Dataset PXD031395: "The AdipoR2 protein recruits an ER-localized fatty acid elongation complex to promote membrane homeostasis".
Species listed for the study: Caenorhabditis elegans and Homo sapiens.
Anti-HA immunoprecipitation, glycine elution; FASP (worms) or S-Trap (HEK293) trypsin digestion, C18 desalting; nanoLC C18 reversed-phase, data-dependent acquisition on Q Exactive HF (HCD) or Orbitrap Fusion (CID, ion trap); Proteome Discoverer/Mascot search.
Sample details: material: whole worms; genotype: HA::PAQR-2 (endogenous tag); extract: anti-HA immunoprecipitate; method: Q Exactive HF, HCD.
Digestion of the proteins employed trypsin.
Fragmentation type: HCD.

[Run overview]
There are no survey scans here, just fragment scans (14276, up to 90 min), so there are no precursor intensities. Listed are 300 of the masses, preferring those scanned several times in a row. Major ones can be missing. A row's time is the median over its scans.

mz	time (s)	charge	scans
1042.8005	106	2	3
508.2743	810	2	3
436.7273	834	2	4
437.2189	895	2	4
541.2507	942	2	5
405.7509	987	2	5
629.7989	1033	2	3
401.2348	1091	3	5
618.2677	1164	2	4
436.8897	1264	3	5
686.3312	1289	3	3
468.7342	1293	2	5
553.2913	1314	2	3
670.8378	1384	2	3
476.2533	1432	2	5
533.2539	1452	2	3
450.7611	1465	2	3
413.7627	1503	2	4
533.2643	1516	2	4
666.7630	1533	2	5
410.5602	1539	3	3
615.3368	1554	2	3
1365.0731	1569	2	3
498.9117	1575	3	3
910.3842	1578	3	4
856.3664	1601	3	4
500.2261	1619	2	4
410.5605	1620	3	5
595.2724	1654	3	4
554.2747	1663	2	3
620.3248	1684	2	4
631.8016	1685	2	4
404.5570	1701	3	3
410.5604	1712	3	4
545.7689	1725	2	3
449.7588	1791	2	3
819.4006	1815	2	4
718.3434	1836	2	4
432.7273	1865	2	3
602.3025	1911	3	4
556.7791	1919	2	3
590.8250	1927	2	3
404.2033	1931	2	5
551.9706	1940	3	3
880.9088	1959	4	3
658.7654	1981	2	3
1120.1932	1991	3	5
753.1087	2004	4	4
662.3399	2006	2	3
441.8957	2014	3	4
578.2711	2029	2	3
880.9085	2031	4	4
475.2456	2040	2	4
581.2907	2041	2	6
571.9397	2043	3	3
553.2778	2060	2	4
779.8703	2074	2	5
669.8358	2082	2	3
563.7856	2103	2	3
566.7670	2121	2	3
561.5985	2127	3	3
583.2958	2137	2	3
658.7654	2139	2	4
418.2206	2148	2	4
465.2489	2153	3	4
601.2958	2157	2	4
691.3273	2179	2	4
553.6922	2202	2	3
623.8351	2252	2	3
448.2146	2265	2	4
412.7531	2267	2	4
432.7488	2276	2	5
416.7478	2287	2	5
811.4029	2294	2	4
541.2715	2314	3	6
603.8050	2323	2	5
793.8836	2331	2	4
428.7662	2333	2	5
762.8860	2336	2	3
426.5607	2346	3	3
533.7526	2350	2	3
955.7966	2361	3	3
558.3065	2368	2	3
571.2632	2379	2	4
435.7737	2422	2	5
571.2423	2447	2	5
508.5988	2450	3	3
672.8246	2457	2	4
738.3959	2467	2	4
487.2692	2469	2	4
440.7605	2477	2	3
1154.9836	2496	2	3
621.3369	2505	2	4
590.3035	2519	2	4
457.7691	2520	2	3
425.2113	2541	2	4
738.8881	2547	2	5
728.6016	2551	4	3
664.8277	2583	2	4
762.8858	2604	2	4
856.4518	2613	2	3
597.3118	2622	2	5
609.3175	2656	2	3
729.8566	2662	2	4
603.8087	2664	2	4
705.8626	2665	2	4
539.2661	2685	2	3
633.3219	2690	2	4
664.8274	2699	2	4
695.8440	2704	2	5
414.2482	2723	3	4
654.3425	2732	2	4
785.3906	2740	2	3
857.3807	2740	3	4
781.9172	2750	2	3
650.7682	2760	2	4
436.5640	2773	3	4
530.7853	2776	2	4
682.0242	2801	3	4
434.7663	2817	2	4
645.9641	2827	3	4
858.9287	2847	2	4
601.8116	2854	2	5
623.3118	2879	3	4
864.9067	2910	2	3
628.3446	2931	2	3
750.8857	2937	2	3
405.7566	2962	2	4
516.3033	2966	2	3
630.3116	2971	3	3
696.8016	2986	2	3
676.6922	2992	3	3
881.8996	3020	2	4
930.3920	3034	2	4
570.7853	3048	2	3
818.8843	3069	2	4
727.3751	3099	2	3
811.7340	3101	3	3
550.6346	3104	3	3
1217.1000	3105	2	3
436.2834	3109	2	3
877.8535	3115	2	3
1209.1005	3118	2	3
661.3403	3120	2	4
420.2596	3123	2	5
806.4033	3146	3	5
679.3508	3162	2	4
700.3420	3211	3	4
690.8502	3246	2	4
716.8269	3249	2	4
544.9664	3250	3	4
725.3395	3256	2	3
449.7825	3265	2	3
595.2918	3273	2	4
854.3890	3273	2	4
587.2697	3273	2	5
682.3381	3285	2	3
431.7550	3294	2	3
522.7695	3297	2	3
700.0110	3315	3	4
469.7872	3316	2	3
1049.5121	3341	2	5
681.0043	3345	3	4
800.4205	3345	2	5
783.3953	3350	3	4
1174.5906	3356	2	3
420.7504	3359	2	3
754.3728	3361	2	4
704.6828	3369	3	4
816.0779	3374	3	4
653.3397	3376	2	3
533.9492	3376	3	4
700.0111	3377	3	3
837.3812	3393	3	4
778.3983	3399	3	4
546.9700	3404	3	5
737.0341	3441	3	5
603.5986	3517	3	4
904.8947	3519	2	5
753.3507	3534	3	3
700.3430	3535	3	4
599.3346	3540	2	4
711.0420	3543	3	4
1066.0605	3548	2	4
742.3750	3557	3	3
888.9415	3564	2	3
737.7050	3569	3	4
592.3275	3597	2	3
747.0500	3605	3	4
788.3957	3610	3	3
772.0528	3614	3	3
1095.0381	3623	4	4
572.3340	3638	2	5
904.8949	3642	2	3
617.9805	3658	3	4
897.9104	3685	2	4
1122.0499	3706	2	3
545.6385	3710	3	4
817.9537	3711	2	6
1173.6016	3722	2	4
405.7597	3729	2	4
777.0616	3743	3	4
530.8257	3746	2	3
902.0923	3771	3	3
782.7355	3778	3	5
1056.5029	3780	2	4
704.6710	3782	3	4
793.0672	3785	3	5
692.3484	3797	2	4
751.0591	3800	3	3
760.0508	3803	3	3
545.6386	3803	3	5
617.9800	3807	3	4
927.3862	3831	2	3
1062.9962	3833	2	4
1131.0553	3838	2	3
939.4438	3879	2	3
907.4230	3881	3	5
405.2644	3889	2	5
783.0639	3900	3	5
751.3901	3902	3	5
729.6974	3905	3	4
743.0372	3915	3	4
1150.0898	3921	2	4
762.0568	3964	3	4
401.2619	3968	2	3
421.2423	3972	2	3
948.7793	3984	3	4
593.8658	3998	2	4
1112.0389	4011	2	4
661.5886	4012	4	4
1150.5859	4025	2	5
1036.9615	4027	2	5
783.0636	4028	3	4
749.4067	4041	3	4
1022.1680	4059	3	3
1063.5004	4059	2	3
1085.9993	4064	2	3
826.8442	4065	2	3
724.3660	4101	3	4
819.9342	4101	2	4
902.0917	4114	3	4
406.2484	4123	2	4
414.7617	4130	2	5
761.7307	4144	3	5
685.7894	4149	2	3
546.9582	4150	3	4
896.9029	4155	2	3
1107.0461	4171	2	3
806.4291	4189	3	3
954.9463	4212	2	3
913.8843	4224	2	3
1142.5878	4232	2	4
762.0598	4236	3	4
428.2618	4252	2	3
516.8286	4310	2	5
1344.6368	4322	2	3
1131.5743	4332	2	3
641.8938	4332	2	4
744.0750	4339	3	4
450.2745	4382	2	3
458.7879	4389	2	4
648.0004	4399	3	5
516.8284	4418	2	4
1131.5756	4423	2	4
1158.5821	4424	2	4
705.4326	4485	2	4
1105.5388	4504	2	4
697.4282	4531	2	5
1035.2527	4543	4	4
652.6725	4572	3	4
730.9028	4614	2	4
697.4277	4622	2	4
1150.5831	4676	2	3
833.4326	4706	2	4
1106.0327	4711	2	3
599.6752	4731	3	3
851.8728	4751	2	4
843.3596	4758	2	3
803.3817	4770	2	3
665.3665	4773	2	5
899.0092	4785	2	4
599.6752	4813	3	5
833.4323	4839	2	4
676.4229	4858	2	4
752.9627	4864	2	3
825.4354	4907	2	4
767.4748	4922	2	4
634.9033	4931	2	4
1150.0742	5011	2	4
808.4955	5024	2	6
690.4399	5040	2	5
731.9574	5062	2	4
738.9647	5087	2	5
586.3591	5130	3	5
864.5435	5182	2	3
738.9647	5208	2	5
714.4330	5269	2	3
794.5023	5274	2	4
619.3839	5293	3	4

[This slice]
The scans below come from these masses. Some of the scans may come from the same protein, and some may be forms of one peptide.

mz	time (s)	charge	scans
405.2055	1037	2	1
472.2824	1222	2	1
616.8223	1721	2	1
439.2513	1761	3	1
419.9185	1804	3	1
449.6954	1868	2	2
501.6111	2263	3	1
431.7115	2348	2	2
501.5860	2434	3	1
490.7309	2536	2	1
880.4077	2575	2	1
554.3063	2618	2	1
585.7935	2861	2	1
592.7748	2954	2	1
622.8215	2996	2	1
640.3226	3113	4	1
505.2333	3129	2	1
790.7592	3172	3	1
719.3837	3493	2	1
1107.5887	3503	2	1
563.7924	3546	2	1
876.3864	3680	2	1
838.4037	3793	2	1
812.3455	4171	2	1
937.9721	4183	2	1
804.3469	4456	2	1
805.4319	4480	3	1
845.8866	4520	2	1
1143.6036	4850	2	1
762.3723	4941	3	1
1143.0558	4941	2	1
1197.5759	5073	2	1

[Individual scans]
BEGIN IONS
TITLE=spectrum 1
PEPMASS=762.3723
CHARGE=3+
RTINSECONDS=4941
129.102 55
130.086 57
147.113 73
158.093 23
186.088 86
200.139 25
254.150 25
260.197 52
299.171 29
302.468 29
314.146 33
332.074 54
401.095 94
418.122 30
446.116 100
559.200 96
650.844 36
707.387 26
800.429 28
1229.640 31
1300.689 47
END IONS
Fragment ions:
* 147.113 = y1 +K
* 260.197 = y2 +L
* 1229.640 = y11
* 1300.689 = y12 +A
* 650.844 = y12(2+)
* 707.387 = y13(2+) +I
* 332.074 = b3 +[Gln->pyro-Glu]-QC[Methylthio]A
* 446.116 = b4 +N
* 559.200 = b5 +L
* 129.102 = y1-H2O
* 130.086 = y1-NH3
* 418.122 = a4
* 158.093 = int AN-CO
* 186.088 = int AN
* 299.171 = int ANL
* 314.146 = int QNA
Interpretation: [Gln->pyro-Glu]-QC[Methylthio]ANLQNAIADAEQRGELALK, probability 0.90
Source protein: Keratin, type II cytoskeletal 5 (KRT5, P13647, Homo sapiens) (or a close relative), a common contaminant

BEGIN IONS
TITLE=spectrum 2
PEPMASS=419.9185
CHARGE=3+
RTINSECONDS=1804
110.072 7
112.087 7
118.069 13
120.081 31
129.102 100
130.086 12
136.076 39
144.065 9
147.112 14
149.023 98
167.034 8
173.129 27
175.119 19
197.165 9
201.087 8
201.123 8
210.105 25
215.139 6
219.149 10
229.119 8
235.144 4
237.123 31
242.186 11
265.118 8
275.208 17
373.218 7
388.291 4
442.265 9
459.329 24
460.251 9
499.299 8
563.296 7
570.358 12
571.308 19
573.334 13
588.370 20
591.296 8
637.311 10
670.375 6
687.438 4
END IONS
Fragment ions:
* 147.112 = y1 +K
* 275.208 = y2 +K
* 388.291 = y3 +L
* 459.329 = y4 +A
* 588.370 = y5 +E
* 687.438 = y6 +V
* 242.186 = b2 +KI
* 442.265 = b4 +EA
* 571.308 = b5 +E
* 670.375 = b6 +V
* 129.102 = y1-H2O
* 130.086 = y1-NH3
* 570.358 = y5-H2O
Interpretation: KIEAEVEALKK, probability 0.99
Source protein: Myosin-4 (unc-54, P02566, Caenorhabditis elegans)

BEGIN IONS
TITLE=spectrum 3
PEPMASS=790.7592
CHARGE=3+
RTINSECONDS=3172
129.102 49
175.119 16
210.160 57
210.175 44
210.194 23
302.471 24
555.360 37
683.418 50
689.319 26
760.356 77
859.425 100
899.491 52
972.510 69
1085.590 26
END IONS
Fragment ions:
* 175.119 = y1 +R
* 689.319 = y6
* 760.356 = y7 +A
* 859.425 = y8 +V
* 972.510 = y9 +L
* 1085.590 = y10 +L
* 555.360 = b5
* 683.418 = b6 +Q
* 899.491 = b8 +SE
Interpretation: RATLLQSEKEELLVANEAAER, probability 0.90
Source protein: Myosin-4 (unc-54, P02566, Caenorhabditis elegans)

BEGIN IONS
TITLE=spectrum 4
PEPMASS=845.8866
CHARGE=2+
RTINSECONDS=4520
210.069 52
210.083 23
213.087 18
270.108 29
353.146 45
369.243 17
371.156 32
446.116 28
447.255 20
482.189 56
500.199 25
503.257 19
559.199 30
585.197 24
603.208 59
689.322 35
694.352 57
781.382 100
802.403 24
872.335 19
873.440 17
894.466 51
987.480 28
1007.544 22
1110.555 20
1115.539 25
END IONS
Fragment ions:
* 503.257 = y4
* 689.322 = y6 +AD
* 802.403 = y7 +I
* 873.440 = y8 +A
* 987.480 = y9 +N
* 1115.539 = y10 +Q
* 446.116 = b4-NH3
* 559.199 = b5-NH3
* 872.335 = b8-NH3
Interpretation: QC[Methylthio]ANLQNAIADAEQR, probability 0.90
Source protein: Keratin, type II cytoskeletal 5 (KRT5, P13647, Homo sapiens) (or a close relative), a common contaminant

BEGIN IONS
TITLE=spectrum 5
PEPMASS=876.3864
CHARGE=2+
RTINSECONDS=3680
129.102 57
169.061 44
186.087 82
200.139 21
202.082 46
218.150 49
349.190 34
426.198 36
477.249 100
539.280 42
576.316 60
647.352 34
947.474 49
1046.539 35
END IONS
Fragment ions:
* 218.150 = y2 +AK
* 349.190 = y3 +M
* 477.249 = y5 +GA
* 576.316 = y6 +V
* 647.352 = y7 +A
* 947.474 = y9 +NW
* 1046.539 = y10 +V
* 186.087 = b2 +GQ
* 129.102 = y1-H2O
* 200.139 = y2-H2O
* 169.061 = b2-NH3
Interpretation: GQNC[Methylthio]EQVNWAVGAMAK, probability 0.99
Source protein: Myosin-4 (unc-54, P02566, Caenorhabditis elegans)

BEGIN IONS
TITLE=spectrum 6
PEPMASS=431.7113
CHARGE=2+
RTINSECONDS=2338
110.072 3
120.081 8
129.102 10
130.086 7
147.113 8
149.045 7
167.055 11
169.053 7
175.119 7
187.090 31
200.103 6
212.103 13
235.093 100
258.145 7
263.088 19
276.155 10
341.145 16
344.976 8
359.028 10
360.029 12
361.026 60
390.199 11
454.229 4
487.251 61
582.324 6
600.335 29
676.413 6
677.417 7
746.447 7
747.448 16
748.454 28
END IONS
Fragment ions:
* 147.113 = y1 +K
* 276.155 = y2 +E
* 390.199 = y3 +N
* 487.251 = y4 +P
* 600.335 = y5 +I
* 263.088 = b2 +C[Methylthio]I
* 129.102 = y1-H2O
* 130.086 = y1-NH3
* 258.145 = y2-H2O
* 582.324 = y5-H2O
* 235.093 = a2
* 212.103 = int PN
* 341.145 = int PNE
* 454.229 = int IPNE
Interpretation: C[Methylthio]IIPNEK, probability 0.99
Source protein: Myosin-4 (unc-54, P02566, Caenorhabditis elegans) (or a close relative)

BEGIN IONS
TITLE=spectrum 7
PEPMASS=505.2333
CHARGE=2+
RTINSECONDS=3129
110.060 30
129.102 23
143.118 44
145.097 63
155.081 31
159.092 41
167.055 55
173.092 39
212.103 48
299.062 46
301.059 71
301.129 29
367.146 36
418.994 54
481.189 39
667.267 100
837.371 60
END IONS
Fragment ions:
* 367.146 = y3 +C[Methylthio]AK
* 481.189 = y4 +N
* 667.267 = y5 +W
* 837.371 = y7 +GI
* 173.092 = b2 +AT
* 129.102 = y1-H2O
* 155.081 = b2-H2O
* 212.103 = b3-H2O
* 145.097 = a2
* 301.129 = int WN
* 159.092 = imm. W
Interpretation: ATGIWNC[Methylthio]AK, probability 0.99
Source protein: Large ribosomal subunit protein eL43 (rpl-37A, Q9U2A8, Caenorhabditis elegans)

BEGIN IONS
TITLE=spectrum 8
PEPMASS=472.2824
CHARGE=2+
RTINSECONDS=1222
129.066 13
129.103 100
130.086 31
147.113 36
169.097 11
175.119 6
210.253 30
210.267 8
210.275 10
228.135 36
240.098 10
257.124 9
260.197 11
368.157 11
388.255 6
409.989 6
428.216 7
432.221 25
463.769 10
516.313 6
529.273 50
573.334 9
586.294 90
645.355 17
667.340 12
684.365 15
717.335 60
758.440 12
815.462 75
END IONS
Fragment ions:
* 147.113 = y1 +K
* 260.197 = y2 +L
* 388.255 = y3 +Q
* 516.313 = y4 +Q
* 645.355 = y5 +E
* 758.440 = y6 +L
* 815.462 = y7 +G
* 684.365 = b6
* 129.103 = y1-H2O
* 130.086 = y1-NH3
* 169.097 = b2-NH3
* 667.340 = b6-NH3
* 463.769 = p-NH3(2+)
* 428.216 = int GLEQ
Interpretation: KGLEQQLK, probability 0.99
Source protein: Myosin-4 (unc-54, P02566, Caenorhabditis elegans)

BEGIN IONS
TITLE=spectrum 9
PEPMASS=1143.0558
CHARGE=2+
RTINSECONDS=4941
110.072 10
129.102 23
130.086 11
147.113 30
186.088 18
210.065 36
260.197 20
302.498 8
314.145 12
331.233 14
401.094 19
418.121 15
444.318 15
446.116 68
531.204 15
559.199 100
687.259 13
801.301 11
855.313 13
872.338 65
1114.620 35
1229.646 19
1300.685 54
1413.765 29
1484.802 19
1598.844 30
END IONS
Same neutral mass as scan 1, at another charge and at about the same time. Recurring here: that scan's b4, b5, y1, y2, y11 and y12.
Fragment ions:
* 147.113 = y1 +K
* 260.197 = y2 +L
* 331.233 = y3 +A
* 444.318 = y4 +L
* 1114.620 = y10
* 1229.646 = y11 +D
* 1300.685 = y12 +A
* 1413.765 = y13 +I
* 1484.802 = y14 +A
* 1598.844 = y15 +N
* 446.116 = b4
* 559.199 = b5 +L
* 687.259 = b6 +Q
* 801.301 = b7 +N
* 872.338 = b8 +A
* 129.102 = y1-H2O
* 130.086 = y1-NH3
* 855.313 = b8-NH3
* 418.121 = a4
* 531.204 = a5
* 186.088 = int AN
* 314.145 = int QNA
Interpretation: [Gln->pyro-Glu]-QC[Methylthio]ANLQNAIADAEQRGELALK, probability 0.99
Source protein: Keratin, type II cytoskeletal 5 (KRT5, P13647, Homo sapiens) (or a close relative), a common contaminant

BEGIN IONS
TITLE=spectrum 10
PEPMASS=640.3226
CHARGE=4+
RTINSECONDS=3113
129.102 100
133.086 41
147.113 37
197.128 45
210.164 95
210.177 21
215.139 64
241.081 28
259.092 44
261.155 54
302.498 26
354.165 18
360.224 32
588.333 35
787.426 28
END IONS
Fragment ions:
* 147.113 = y1 +K
* 261.155 = y2 +N
* 360.224 = y3 +V
* 588.333 = y5 +VE
* 787.426 = y7 +AQ
* 129.102 = y1-H2O
* 354.165 = b3-H2O
* 215.139 = a2
* 241.081 = int EE-H2O
* 259.092 = int EE
Interpretation: ELEELGEKLDEQGGATAAQVEVNK via the M+1 peak, probability 0.55
Source protein: Myosin-4 (unc-54, P02566, Caenorhabditis elegans), if the peptide is right

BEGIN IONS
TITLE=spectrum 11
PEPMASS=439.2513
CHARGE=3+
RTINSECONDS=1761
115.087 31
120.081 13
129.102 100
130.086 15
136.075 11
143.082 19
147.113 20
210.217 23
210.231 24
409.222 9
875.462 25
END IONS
Fragment ions:
* 147.113 = y1 +K
* 409.222 = y7(2+)
* 129.102 = b2(2+) +KK
* 130.086 = y1-NH3
Interpretation: KKLEGELEELK, probability 0.65
Source protein: Myosin-14 (MYH14, Q7Z406, Homo sapiens), if the peptide is right

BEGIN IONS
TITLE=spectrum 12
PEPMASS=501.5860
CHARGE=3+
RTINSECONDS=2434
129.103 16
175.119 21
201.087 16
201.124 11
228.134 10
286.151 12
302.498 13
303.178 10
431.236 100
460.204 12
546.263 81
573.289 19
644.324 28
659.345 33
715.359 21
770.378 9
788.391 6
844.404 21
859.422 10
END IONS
Fragment ions:
* 175.119 = y1 +R
* 303.178 = y2 +Q
* 431.236 = y4 +GA
* 546.263 = y5 +D
* 659.345 = y6 +L
* 788.391 = y7 +E
* 859.422 = y8 +A
* 460.204 = b4
* 573.289 = b5 +L
* 644.324 = b6 +A
* 715.359 = b7 +A
* 844.404 = b8 +E
* 286.151 = y2-NH3
* 770.378 = y7-H2O
* 201.087 = int AE
Interpretation: KTDDLAAELDGAQR, probability 0.99
Source protein: Myosin-4 (unc-54, P02566, Caenorhabditis elegans)

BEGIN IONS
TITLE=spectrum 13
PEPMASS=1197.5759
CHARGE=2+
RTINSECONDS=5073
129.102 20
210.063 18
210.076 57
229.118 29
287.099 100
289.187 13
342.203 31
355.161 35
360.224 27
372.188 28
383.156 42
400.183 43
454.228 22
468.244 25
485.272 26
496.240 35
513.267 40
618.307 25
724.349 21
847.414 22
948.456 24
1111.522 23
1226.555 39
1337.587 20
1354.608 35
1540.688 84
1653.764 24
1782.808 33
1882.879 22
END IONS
Fragment ions:
* 289.187 = y3 +AAK
* 360.224 = y4 +A
* 618.307 = y6 +EE
* 847.414 = y8 +TQ
* 948.456 = y9 +T
* 1111.522 = y10 +Y
* 1226.555 = y11 +D
* 1354.608 = y12 +Q
* 1540.688 = y13 +W
* 1653.764 = y14 +I
* 1782.808 = y15 +E
* 287.099 = b3 +GND
* 400.183 = b4 +L
* 513.267 = b5 +L
* 129.102 = y1-H2O
* 1337.587 = y12-NH3
* 383.156 = b4-NH3
* 496.240 = b5-NH3
* 724.349 = b7-NH3
* 372.188 = a4
* 485.272 = a5
* 229.118 = int DL
* 342.203 = int DLL
Interpretation: GNDLLVEIWQDYTTQEEAAAK, probability 0.99
Source protein: Myosin-4 (unc-54, P02566, Caenorhabditis elegans)

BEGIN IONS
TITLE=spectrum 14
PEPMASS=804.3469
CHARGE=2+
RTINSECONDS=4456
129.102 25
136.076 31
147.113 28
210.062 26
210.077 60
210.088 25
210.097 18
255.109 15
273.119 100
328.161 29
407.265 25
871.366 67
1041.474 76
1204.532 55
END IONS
Fragment ions:
* 147.113 = y1 +K
* 407.265 = y3 +FL
* 871.366 = y7
* 1041.474 = y9 +GI
* 1204.532 = y10 +Y
* 273.119 = b3 +ASN
* 129.102 = y1-H2O
* 255.109 = b3-H2O
* 136.076 = imm. Y
Interpretation: ASNMYGIGC[Methylthio]EEFLK, probability 0.90
Source protein: Myosin-4 (unc-54, P02566, Caenorhabditis elegans)

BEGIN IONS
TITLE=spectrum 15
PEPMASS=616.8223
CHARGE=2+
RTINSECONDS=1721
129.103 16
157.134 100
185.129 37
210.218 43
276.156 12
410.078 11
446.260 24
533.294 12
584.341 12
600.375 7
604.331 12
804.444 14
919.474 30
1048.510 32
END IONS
Fragment ions:
* 276.156 = y2 +EK
* 533.294 = y4 +KE
* 604.331 = y5 +A
* 804.444 = y7 +SL
* 919.474 = y8 +D
* 1048.510 = y9 +E
* 185.129 = b2 +AL
* 129.103 = y1-H2O
* 157.134 = a2
Interpretation: ALEDSLAKEEK, probability 0.99
Source protein: Myosin-4 (unc-54, P02566, Caenorhabditis elegans)

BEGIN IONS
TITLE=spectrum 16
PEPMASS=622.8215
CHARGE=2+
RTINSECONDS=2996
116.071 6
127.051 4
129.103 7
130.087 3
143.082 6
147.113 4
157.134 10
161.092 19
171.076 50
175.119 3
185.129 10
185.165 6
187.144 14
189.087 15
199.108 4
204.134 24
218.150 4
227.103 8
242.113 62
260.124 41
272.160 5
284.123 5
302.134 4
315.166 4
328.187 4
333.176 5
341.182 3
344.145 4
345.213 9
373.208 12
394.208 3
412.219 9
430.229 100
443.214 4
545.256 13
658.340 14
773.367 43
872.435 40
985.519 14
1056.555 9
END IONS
Fragment ions:
* 147.113 = y1 +K
* 204.134 = y2 +G
* 333.176 = y3 +E
* 430.229 = y4 +P
* 545.256 = y5 +D
* 658.340 = y6 +L
* 773.367 = y7 +D
* 872.435 = y8 +V
* 985.519 = y9 +L
* 1056.555 = y10 +A
* 189.087 = b2 +TS
* 260.124 = b3 +A
* 373.208 = b4 +L
* 129.103 = y1-H2O
* 130.087 = y1-NH3
* 315.166 = y3-H2O
* 412.219 = y4-H2O
* 171.076 = b2-H2O
* 242.113 = b3-H2O
* 161.092 = a2
* 345.213 = a4
* 157.134 = int AL-CO
* 185.129 = int AL
* 199.108 = int PE-CO
* 227.103 = int PE
* 272.160 = int SAL
* 284.123 = int PEG
* 328.187 = int LVD
* 344.145 = int DLD
* 443.214 = int VDLD
Interpretation: TSALVDLDPEGK, probability 0.99
Source protein: Probable arginine kinase F46H5.3 (F46H5.3, Q10454, Caenorhabditis elegans)

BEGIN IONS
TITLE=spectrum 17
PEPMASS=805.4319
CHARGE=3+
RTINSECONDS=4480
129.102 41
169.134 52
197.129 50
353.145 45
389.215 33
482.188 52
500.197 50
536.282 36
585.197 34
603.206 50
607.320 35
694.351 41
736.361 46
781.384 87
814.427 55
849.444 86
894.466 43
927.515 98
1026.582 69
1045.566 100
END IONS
Fragment ions:
* 389.215 = y4
* 536.282 = y5 +F
* 607.320 = y6 +A
* 736.361 = y7 +E
* 849.444 = y8 +L
* 1045.566 = y10 +PV
* 814.427 = b7
* 927.515 = b8 +I
* 1026.582 = b9 +V
* 129.102 = y1-H2O
* 169.134 = int PV-CO
* 197.129 = int PV
Interpretation: KVTLEDQIVQTNPVLEAFGNAK, probability 0.90
Source protein: Myosin-4 (unc-54, P02566, Caenorhabditis elegans) (or a close relative)

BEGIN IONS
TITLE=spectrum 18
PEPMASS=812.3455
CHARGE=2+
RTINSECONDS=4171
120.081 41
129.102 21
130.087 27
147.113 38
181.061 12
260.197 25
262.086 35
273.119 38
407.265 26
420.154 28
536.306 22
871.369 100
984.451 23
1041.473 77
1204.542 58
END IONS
Compared with scan 14, this peptide measures about 16.00 Da heavier. The peaks in common include scan 14's b3, y1, y3, y7, y9 and y10.
Fragment ions:
* 147.113 = y1 +K
* 260.197 = y2 +L
* 407.265 = y3 +F
* 536.306 = y4 +E
* 871.369 = y7 +GC[Methylthio]E
* 984.451 = y8 +I
* 1041.473 = y9 +G
* 1204.542 = y10 +Y
* 273.119 = b3 +ASN
* 420.154 = b4 +M[Oxidation]
* 129.102 = y1-H2O
* 130.087 = y1-NH3
* 262.086 = int NM[Oxidation]
* 120.081 = imm. F
Interpretation: ASNM[Oxidation]YGIGC[Methylthio]EEFLK, probability 0.99
Source protein: Myosin-4 (unc-54, P02566, Caenorhabditis elegans)

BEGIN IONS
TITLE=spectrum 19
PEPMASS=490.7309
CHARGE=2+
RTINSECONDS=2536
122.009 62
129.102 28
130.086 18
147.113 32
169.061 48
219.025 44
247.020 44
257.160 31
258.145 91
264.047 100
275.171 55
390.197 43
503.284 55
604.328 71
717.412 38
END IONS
Fragment ions:
* 147.113 = y1 +K
* 275.171 = y2 +Q
* 390.197 = y3 +D
* 503.284 = y4 +L
* 604.328 = y5 +T
* 717.412 = y6 +L
* 264.047 = b2 +C[Methylthio]N
* 129.102 = y1-H2O
* 130.086 = y1-NH3
* 257.160 = y2-H2O
* 258.145 = y2-NH3
* 247.020 = b2-NH3
* 122.009 = a1
Interpretation: C[Methylthio]NLTLDQK, probability 0.99
Source protein: Myosin-4 (unc-54, P02566, Caenorhabditis elegans) (or a close relative)

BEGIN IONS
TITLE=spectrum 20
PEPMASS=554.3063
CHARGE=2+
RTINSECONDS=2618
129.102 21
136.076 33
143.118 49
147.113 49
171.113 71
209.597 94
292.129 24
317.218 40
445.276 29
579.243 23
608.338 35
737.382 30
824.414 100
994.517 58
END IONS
Fragment ions:
* 147.113 = y1 +K
* 317.218 = y3 +AV
* 445.276 = y4 +Q
* 608.338 = y5 +Y
* 737.382 = y6 +E
* 824.414 = y7 +S
* 994.517 = y9 +GL
* 171.113 = b2 +LG
* 129.102 = y1-H2O
* 143.118 = a2
* 292.129 = int YQ
* 136.076 = imm. Y
Interpretation: LGLSEYQAVK, probability 0.99
Source protein: arginine kinase (CELE_F32B5.1, O01854, Caenorhabditis elegans)

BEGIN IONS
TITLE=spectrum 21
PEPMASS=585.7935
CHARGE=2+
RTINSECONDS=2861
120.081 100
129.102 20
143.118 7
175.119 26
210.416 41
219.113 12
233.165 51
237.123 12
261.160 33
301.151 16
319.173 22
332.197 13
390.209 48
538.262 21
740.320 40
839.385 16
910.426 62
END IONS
Fragment ions:
* 175.119 = y1 +R
* 538.262 = y4 +EAY
* 740.320 = y6 +SD
* 839.385 = y7 +V
* 910.426 = y8 +A
* 261.160 = b2 +LF
* 332.197 = b3 +A
* 233.165 = a2
* 219.113 = int FA
* 120.081 = imm. F
Interpretation: LFAVSDEAYR, probability 0.99
Source protein: Myosin-4 (unc-54, P02566, Caenorhabditis elegans) (or a close relative)

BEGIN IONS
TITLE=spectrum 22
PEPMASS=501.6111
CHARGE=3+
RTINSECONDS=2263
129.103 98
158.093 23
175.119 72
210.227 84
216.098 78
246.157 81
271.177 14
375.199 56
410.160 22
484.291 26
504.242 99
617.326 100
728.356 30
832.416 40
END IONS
Fragment ions:
* 175.119 = y1 +R
* 246.157 = y2 +A
* 375.199 = y3 +E
* 504.242 = y4 +E
* 617.326 = y5 +L
* 832.416 = y7 +SQ
* 158.093 = y1-NH3
* 728.356 = y6-NH3
* 216.098 = int SQ
Interpretation: LKSQLTSQLEEAR, probability 0.95
Source protein: Myosin-4 (unc-54, P02566, Caenorhabditis elegans)

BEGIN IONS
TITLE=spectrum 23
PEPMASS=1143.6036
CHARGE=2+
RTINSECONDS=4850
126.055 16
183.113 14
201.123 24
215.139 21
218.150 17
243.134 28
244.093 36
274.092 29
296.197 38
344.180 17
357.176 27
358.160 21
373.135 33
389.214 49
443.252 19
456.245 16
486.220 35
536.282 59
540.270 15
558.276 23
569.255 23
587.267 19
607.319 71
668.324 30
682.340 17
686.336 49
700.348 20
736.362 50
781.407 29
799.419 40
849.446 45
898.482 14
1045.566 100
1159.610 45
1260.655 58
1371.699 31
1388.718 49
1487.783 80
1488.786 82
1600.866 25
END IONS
Compared with scan 17, this peptide measures about 128.08 Da lighter. Shared peaks include scan 17's y4, y5, y6, y7, y8 and y10. Moved by the same mass: that scan's b7 to 686.336 (b6 here), b8 to 799.419 (b7 here), b9 to 898.482 (b8 here).
Fragment ions:
* 218.150 = y2 +AK
* 389.214 = y4 +GN
* 536.282 = y5 +F
* 607.319 = y6 +A
* 736.362 = y7 +E
* 849.446 = y8 +L
* 1045.566 = y10 +PV
* 1159.610 = y11 +N
* 1260.655 = y12 +T
* 1388.718 = y13 +Q
* 1487.783 = y14 +V
* 1600.866 = y15 +I
* 201.123 = b2 +VT
* 443.252 = b4 +LE
* 558.276 = b5 +D
* 686.336 = b6 +Q
* 799.419 = b7 +I
* 898.482 = b8 +V
* 1371.699 = y13-NH3
* 183.113 = b2-H2O
* 296.197 = b3-H2O
* 540.270 = b5-H2O
* 668.324 = b6-H2O
* 781.407 = b7-H2O
* 215.139 = int TL
* 243.134 = int LE
* 244.093 = int DQ
* 344.180 = int TLE
* 357.176 = int DQI
* 358.160 = int LED
* 373.135 = int EDQ
* 456.245 = int DQIV
* 486.220 = int LEDQ
* 1488.786 = y14 13C
Interpretation: VTLEDQIVQTNPVLEAFGNAK, probability 0.99
Source protein: Myosin-4 (unc-54, P02566, Caenorhabditis elegans) (or a close relative)

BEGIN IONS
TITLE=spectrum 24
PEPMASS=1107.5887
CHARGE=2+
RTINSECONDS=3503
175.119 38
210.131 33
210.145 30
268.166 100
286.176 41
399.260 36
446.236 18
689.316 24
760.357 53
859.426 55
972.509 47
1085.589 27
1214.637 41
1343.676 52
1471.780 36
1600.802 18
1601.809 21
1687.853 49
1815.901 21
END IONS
Compared with scan 3, this peptide measures about 156.09 Da lighter. The peaks in common include scan 3's y1, y6, y7, y8, y9 and y10. Moved by the same mass: scan 3's b5 to 399.260 (b4 here).
Fragment ions:
* 175.119 = y1 +R
* 446.236 = y4 +AAE
* 689.316 = y6 +NE
* 760.357 = y7 +A
* 859.426 = y8 +V
* 972.509 = y9 +L
* 1085.589 = y10 +L
* 1214.637 = y11 +E
* 1343.676 = y12 +E
* 1471.780 = y13 +K
* 1600.802 = y14 +E
* 1687.853 = y15 +S
* 1815.901 = y16 +Q
* 286.176 = b3 +ATL
* 399.260 = b4 +L
* 268.166 = b3-H2O
* 1601.809 = y14 13C
Interpretation: ATLLQSEKEELLVANEAAER, probability 0.99
Source protein: Myosin-4 (unc-54, P02566, Caenorhabditis elegans)

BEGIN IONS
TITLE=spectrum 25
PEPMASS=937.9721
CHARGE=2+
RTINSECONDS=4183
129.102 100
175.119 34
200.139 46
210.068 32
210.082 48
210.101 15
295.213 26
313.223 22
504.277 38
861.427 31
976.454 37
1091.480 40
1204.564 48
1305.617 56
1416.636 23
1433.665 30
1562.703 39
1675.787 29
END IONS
Fragment ions:
* 175.119 = y1 +R
* 504.277 = y4 +SLE
* 861.427 = y7 +LED
* 976.454 = y8 +D
* 1091.480 = y9 +D
* 1204.564 = y10 +L
* 1305.617 = y11 +T
* 1433.665 = y12 +Q
* 1562.703 = y13 +E
* 1675.787 = y14 +L
* 200.139 = b2 +AK
* 313.223 = b3 +L
* 1416.636 = y12-NH3
* 295.213 = b3-H2O
Interpretation: AKLEQTLDDLEDSLER, probability 0.99
Source protein: Myosin-4 (unc-54, P02566, Caenorhabditis elegans)

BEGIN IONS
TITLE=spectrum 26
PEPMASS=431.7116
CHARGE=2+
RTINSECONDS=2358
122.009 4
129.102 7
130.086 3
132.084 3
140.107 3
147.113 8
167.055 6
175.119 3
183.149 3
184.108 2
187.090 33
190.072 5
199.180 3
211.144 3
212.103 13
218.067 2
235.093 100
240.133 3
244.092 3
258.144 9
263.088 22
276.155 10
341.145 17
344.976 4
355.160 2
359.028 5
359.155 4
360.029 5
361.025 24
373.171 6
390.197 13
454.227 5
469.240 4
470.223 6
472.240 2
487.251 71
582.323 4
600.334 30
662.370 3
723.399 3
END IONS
The same precursor as scan 6 and at about the same time. The peaks in common include scan 6's b2, y1, y2, y3, y4 and y5.
Fragment ions:
* 147.113 = y1 +K
* 276.155 = y2 +E
* 390.197 = y3 +N
* 487.251 = y4 +P
* 600.334 = y5 +I
* 263.088 = b2 +C[Methylthio]I
* 129.102 = y1-H2O
* 130.086 = y1-NH3
* 258.144 = y2-H2O
* 373.171 = y3-NH3
* 469.240 = y4-H2O
* 470.223 = y4-NH3
* 582.323 = y5-H2O
* 122.009 = a1
* 235.093 = a2
* 183.149 = int IP-CO
* 184.108 = int PN-CO
* 211.144 = int IP
* 212.103 = int PN
* 244.092 = int NE
* 341.145 = int PNE
* 454.227 = int IPNE
Interpretation: C[Methylthio]IIPNEK, probability 0.99
Source protein: Myosin-4 (unc-54, P02566, Caenorhabditis elegans) (or a close relative)

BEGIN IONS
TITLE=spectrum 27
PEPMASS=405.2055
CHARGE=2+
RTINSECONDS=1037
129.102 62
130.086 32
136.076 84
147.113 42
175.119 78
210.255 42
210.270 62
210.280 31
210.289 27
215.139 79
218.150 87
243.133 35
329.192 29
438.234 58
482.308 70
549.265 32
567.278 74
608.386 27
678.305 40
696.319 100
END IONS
Fragment ions:
* 147.113 = y1 +K
* 218.150 = y2 +A
* 438.234 = y4 +GY
* 567.278 = y5 +E
* 696.319 = y6 +E
* 243.133 = b2 +IE
* 129.102 = y1-H2O
* 130.086 = y1-NH3
* 549.265 = y5-H2O
* 678.305 = y6-H2O
* 215.139 = a2
* 136.076 = imm. Y
Interpretation: IEEGYAK, probability 0.99
Source protein: Probable arginine kinase F46H5.3 (F46H5.3, Q10454, Caenorhabditis elegans)

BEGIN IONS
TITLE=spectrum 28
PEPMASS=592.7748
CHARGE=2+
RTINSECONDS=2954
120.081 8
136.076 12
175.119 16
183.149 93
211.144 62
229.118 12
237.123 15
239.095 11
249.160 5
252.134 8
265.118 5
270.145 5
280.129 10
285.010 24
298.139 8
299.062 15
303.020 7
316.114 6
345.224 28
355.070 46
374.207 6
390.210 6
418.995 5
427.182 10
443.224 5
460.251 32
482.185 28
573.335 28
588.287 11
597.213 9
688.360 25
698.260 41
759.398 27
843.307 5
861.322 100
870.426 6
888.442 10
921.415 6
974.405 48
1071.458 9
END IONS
Fragment ions:
* 175.119 = y1 +R
* 482.185 = y4 +SC[Methylthio]A
* 597.213 = y5 +D
* 698.260 = y6 +T
* 861.322 = y7 +Y
* 974.405 = y8 +I
* 1071.458 = y9 +P
* 211.144 = b2 +LP
* 843.307 = y7-H2O
* 183.149 = a2
* 237.123 = int YT-CO
* 265.118 = int YT
* 374.207 = int PIY
* 136.076 = imm. Y
Interpretation: LPIYTDSC[Methylthio]AR, probability 0.99
Source protein: Myosin-4 (unc-54, P02566, Caenorhabditis elegans)

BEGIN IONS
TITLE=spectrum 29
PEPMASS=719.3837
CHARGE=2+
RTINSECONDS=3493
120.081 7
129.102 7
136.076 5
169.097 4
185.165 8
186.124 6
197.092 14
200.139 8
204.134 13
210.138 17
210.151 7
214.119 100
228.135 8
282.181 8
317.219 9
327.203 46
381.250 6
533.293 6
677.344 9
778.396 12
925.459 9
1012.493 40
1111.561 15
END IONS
Fragment ions:
* 204.134 = y2 +GK
* 317.219 = y3 +I
* 533.293 = y5 +SE
* 677.344 = y7 +GS
* 778.396 = y8 +T
* 925.459 = y9 +F
* 1012.493 = y10 +S
* 1111.561 = y11 +V
* 214.119 = b2 +VN
* 327.203 = b3 +L
* 129.102 = y1-H2O
* 197.092 = b2-NH3
* 186.124 = a2
* 200.139 = int NL-CO
* 228.135 = int NL
* 120.081 = imm. F
Interpretation: VNLVSFTGSSEIGK, probability 0.99
Source protein: Putative aldehyde dehydrogenase family 7 member A1 homolog (alh-9, P46562, Caenorhabditis elegans)

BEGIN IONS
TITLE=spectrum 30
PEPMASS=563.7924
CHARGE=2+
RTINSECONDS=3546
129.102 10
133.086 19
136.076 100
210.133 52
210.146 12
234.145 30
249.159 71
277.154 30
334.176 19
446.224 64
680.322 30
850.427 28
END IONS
Fragment ions:
* 234.145 = y2 +SK
* 446.224 = y4 +PD
* 680.322 = y6 +SF
* 850.427 = y8 +GI
* 277.154 = b2 +LY
* 334.176 = b3 +G
* 129.102 = y1-H2O
* 249.159 = a2
* 136.076 = imm. Y
Interpretation: LYGISFPDSK, probability 0.99
Source protein: Threonine--tRNA ligase, cytoplasmic (tars-1, P52709, Caenorhabditis elegans)

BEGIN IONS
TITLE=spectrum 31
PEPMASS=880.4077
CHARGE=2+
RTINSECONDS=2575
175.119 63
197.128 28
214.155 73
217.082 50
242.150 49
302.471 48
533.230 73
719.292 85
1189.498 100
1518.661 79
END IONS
Fragment ions:
* 175.119 = y1 +R
* 533.230 = y4 +NED
* 719.292 = y6 +AD
* 1189.498 = y10
* 1518.661 = y13 +SEL
* 242.150 = b2 +QL
* 214.155 = a2
* 217.082 = int SE
Interpretation: QLSELNDQLADNEDR, probability 0.90
Source protein: Myosin-4 (unc-54, P02566, Caenorhabditis elegans)

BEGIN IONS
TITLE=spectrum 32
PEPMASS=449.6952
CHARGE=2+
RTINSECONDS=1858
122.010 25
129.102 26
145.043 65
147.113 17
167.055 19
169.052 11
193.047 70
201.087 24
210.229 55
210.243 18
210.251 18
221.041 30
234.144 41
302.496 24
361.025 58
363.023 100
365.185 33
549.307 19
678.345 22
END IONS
Fragment ions:
* 147.113 = y1 +K
* 234.144 = y2 +S
* 365.185 = y3 +M
* 549.307 = y5 +AI
* 678.345 = y6 +E
* 221.041 = b2 +C[Methylthio]A
* 129.102 = y1-H2O
* 122.010 = a1
* 193.047 = a2
Interpretation: C[Methylthio]AEAIMSK, probability 0.99
Source protein: Myosin-4 (unc-54, P02566, Caenorhabditis elegans)

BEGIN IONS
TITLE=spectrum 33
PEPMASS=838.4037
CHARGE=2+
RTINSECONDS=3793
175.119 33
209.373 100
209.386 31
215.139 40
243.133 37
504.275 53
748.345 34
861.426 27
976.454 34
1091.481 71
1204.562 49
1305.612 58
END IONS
Against scan 25, the neutral mass is about 199.14 Da lighter. The peaks in common include scan 25's y1, y4, y7, y8, y9, y10 and y11.
Fragment ions:
* 175.119 = y1 +R
* 504.275 = y4 +SLE
* 748.345 = y6 +ED
* 861.426 = y7 +L
* 976.454 = y8 +D
* 1091.481 = y9 +D
* 1204.562 = y10 +L
* 1305.612 = y11 +T
* 243.133 = b2 +LE
* 215.139 = a2
Interpretation: LEQTLDDLEDSLER, probability 0.99
Source protein: Myosin-4 (unc-54, P02566, Caenorhabditis elegans)

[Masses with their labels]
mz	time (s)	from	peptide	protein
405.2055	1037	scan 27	IEEGYAK	F46H5.3
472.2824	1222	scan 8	KGLEQQLK	unc-54
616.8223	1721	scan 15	ALEDSLAKEEK	unc-54
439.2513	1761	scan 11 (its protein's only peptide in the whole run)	KKLEGELEELK (uncertain)	MYH14, if the peptide is right (rests on one peptide)
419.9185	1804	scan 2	KIEAEVEALKK	unc-54
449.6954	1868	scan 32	C[Methylthio]AEAIMSK	unc-54
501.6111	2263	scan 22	LKSQLTSQLEEAR	unc-54
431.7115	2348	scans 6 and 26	C[Methylthio]IIPNEK	unc-54 (or a close relative)
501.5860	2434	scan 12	KTDDLAAELDGAQR	unc-54
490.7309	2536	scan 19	C[Methylthio]NLTLDQK	unc-54 (or a close relative)
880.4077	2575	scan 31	QLSELNDQLADNEDR	unc-54
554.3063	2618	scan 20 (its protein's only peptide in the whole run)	LGLSEYQAVK	arginine kinase (O01854) (rests on one peptide)
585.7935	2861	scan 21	LFAVSDEAYR	unc-54 (or a close relative)
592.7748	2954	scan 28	LPIYTDSC[Methylthio]AR	unc-54
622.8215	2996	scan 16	TSALVDLDPEGK	F46H5.3
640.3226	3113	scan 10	ELEELGEKLDEQGGATAAQVEVNK via the M+1 peak (uncertain)	unc-54, if the peptide is right
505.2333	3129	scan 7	ATGIWNC[Methylthio]AK	rpl-37A
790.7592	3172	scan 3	RATLLQSEKEELLVANEAAER	unc-54
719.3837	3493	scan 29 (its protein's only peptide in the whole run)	VNLVSFTGSSEIGK	alh-9 (rests on one peptide)
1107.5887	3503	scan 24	ATLLQSEKEELLVANEAAER	unc-54
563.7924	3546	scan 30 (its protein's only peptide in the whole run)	LYGISFPDSK	tars-1 (rests on one peptide)
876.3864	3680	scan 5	GQNC[Methylthio]EQVNWAVGAMAK	unc-54
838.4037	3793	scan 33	LEQTLDDLEDSLER	unc-54
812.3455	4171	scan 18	ASNM[Oxidation]YGIGC[Methylthio]EEFLK	unc-54
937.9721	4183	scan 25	AKLEQTLDDLEDSLER	unc-54
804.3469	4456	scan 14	ASNMYGIGC[Methylthio]EEFLK	unc-54
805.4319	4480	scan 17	KVTLEDQIVQTNPVLEAFGNAK	unc-54 (or a close relative)
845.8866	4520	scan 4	QC[Methylthio]ANLQNAIADAEQR	KRT5 of Homo sapiens (or a close relative), a contaminant
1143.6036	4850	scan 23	VTLEDQIVQTNPVLEAFGNAK	unc-54 (or a close relative)
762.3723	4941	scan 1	[Gln->pyro-Glu]-QC[Methylthio]ANLQNAIADAEQRGELALK	KRT5 of Homo sapiens (or a close relative), a contaminant
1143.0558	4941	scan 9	[Gln->pyro-Glu]-QC[Methylthio]ANLQNAIADAEQRGELALK	KRT5 of Homo sapiens (or a close relative), a contaminant
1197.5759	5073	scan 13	GNDLLVEIWQDYTTQEEAAAK	unc-54

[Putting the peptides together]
- Scans 1, 4 and 9: 2 peptides of Keratin, type II cytoskeletal 5 (KRT5, P13647, Homo sapiens), a common contaminant. These scans cover residues 406-426 of its 590 residues.
- Scans 2, 3, 5, 6, 8, 12, 13, 14, 15, 17, 18, 19, 21, 22, 23, 24, 25, 26, 28, 31, 32 and 33: 20 peptides of Myosin-4 (unc-54, P02566, Caenorhabditis elegans). These scans cover residues 127-136, 150-159, 211-232, 382-395, 412-427, 441-448, 614-634, 679-685, 746-753, 867-877, 927-941, 951-961, 1034-1049, 1313-1325, 1468-1481, 1686-1706 and 1793-1800 of its 1963 residues. 5 of the peptides could also come from a close relative. Scan 10 may belong here too.
- Scans 16 and 27: 2 peptides of Probable arginine kinase F46H5.3 (F46H5.3, Q10454, Caenorhabditis elegans). These scans cover residues 48-54 and 147-158 of its 396 residues.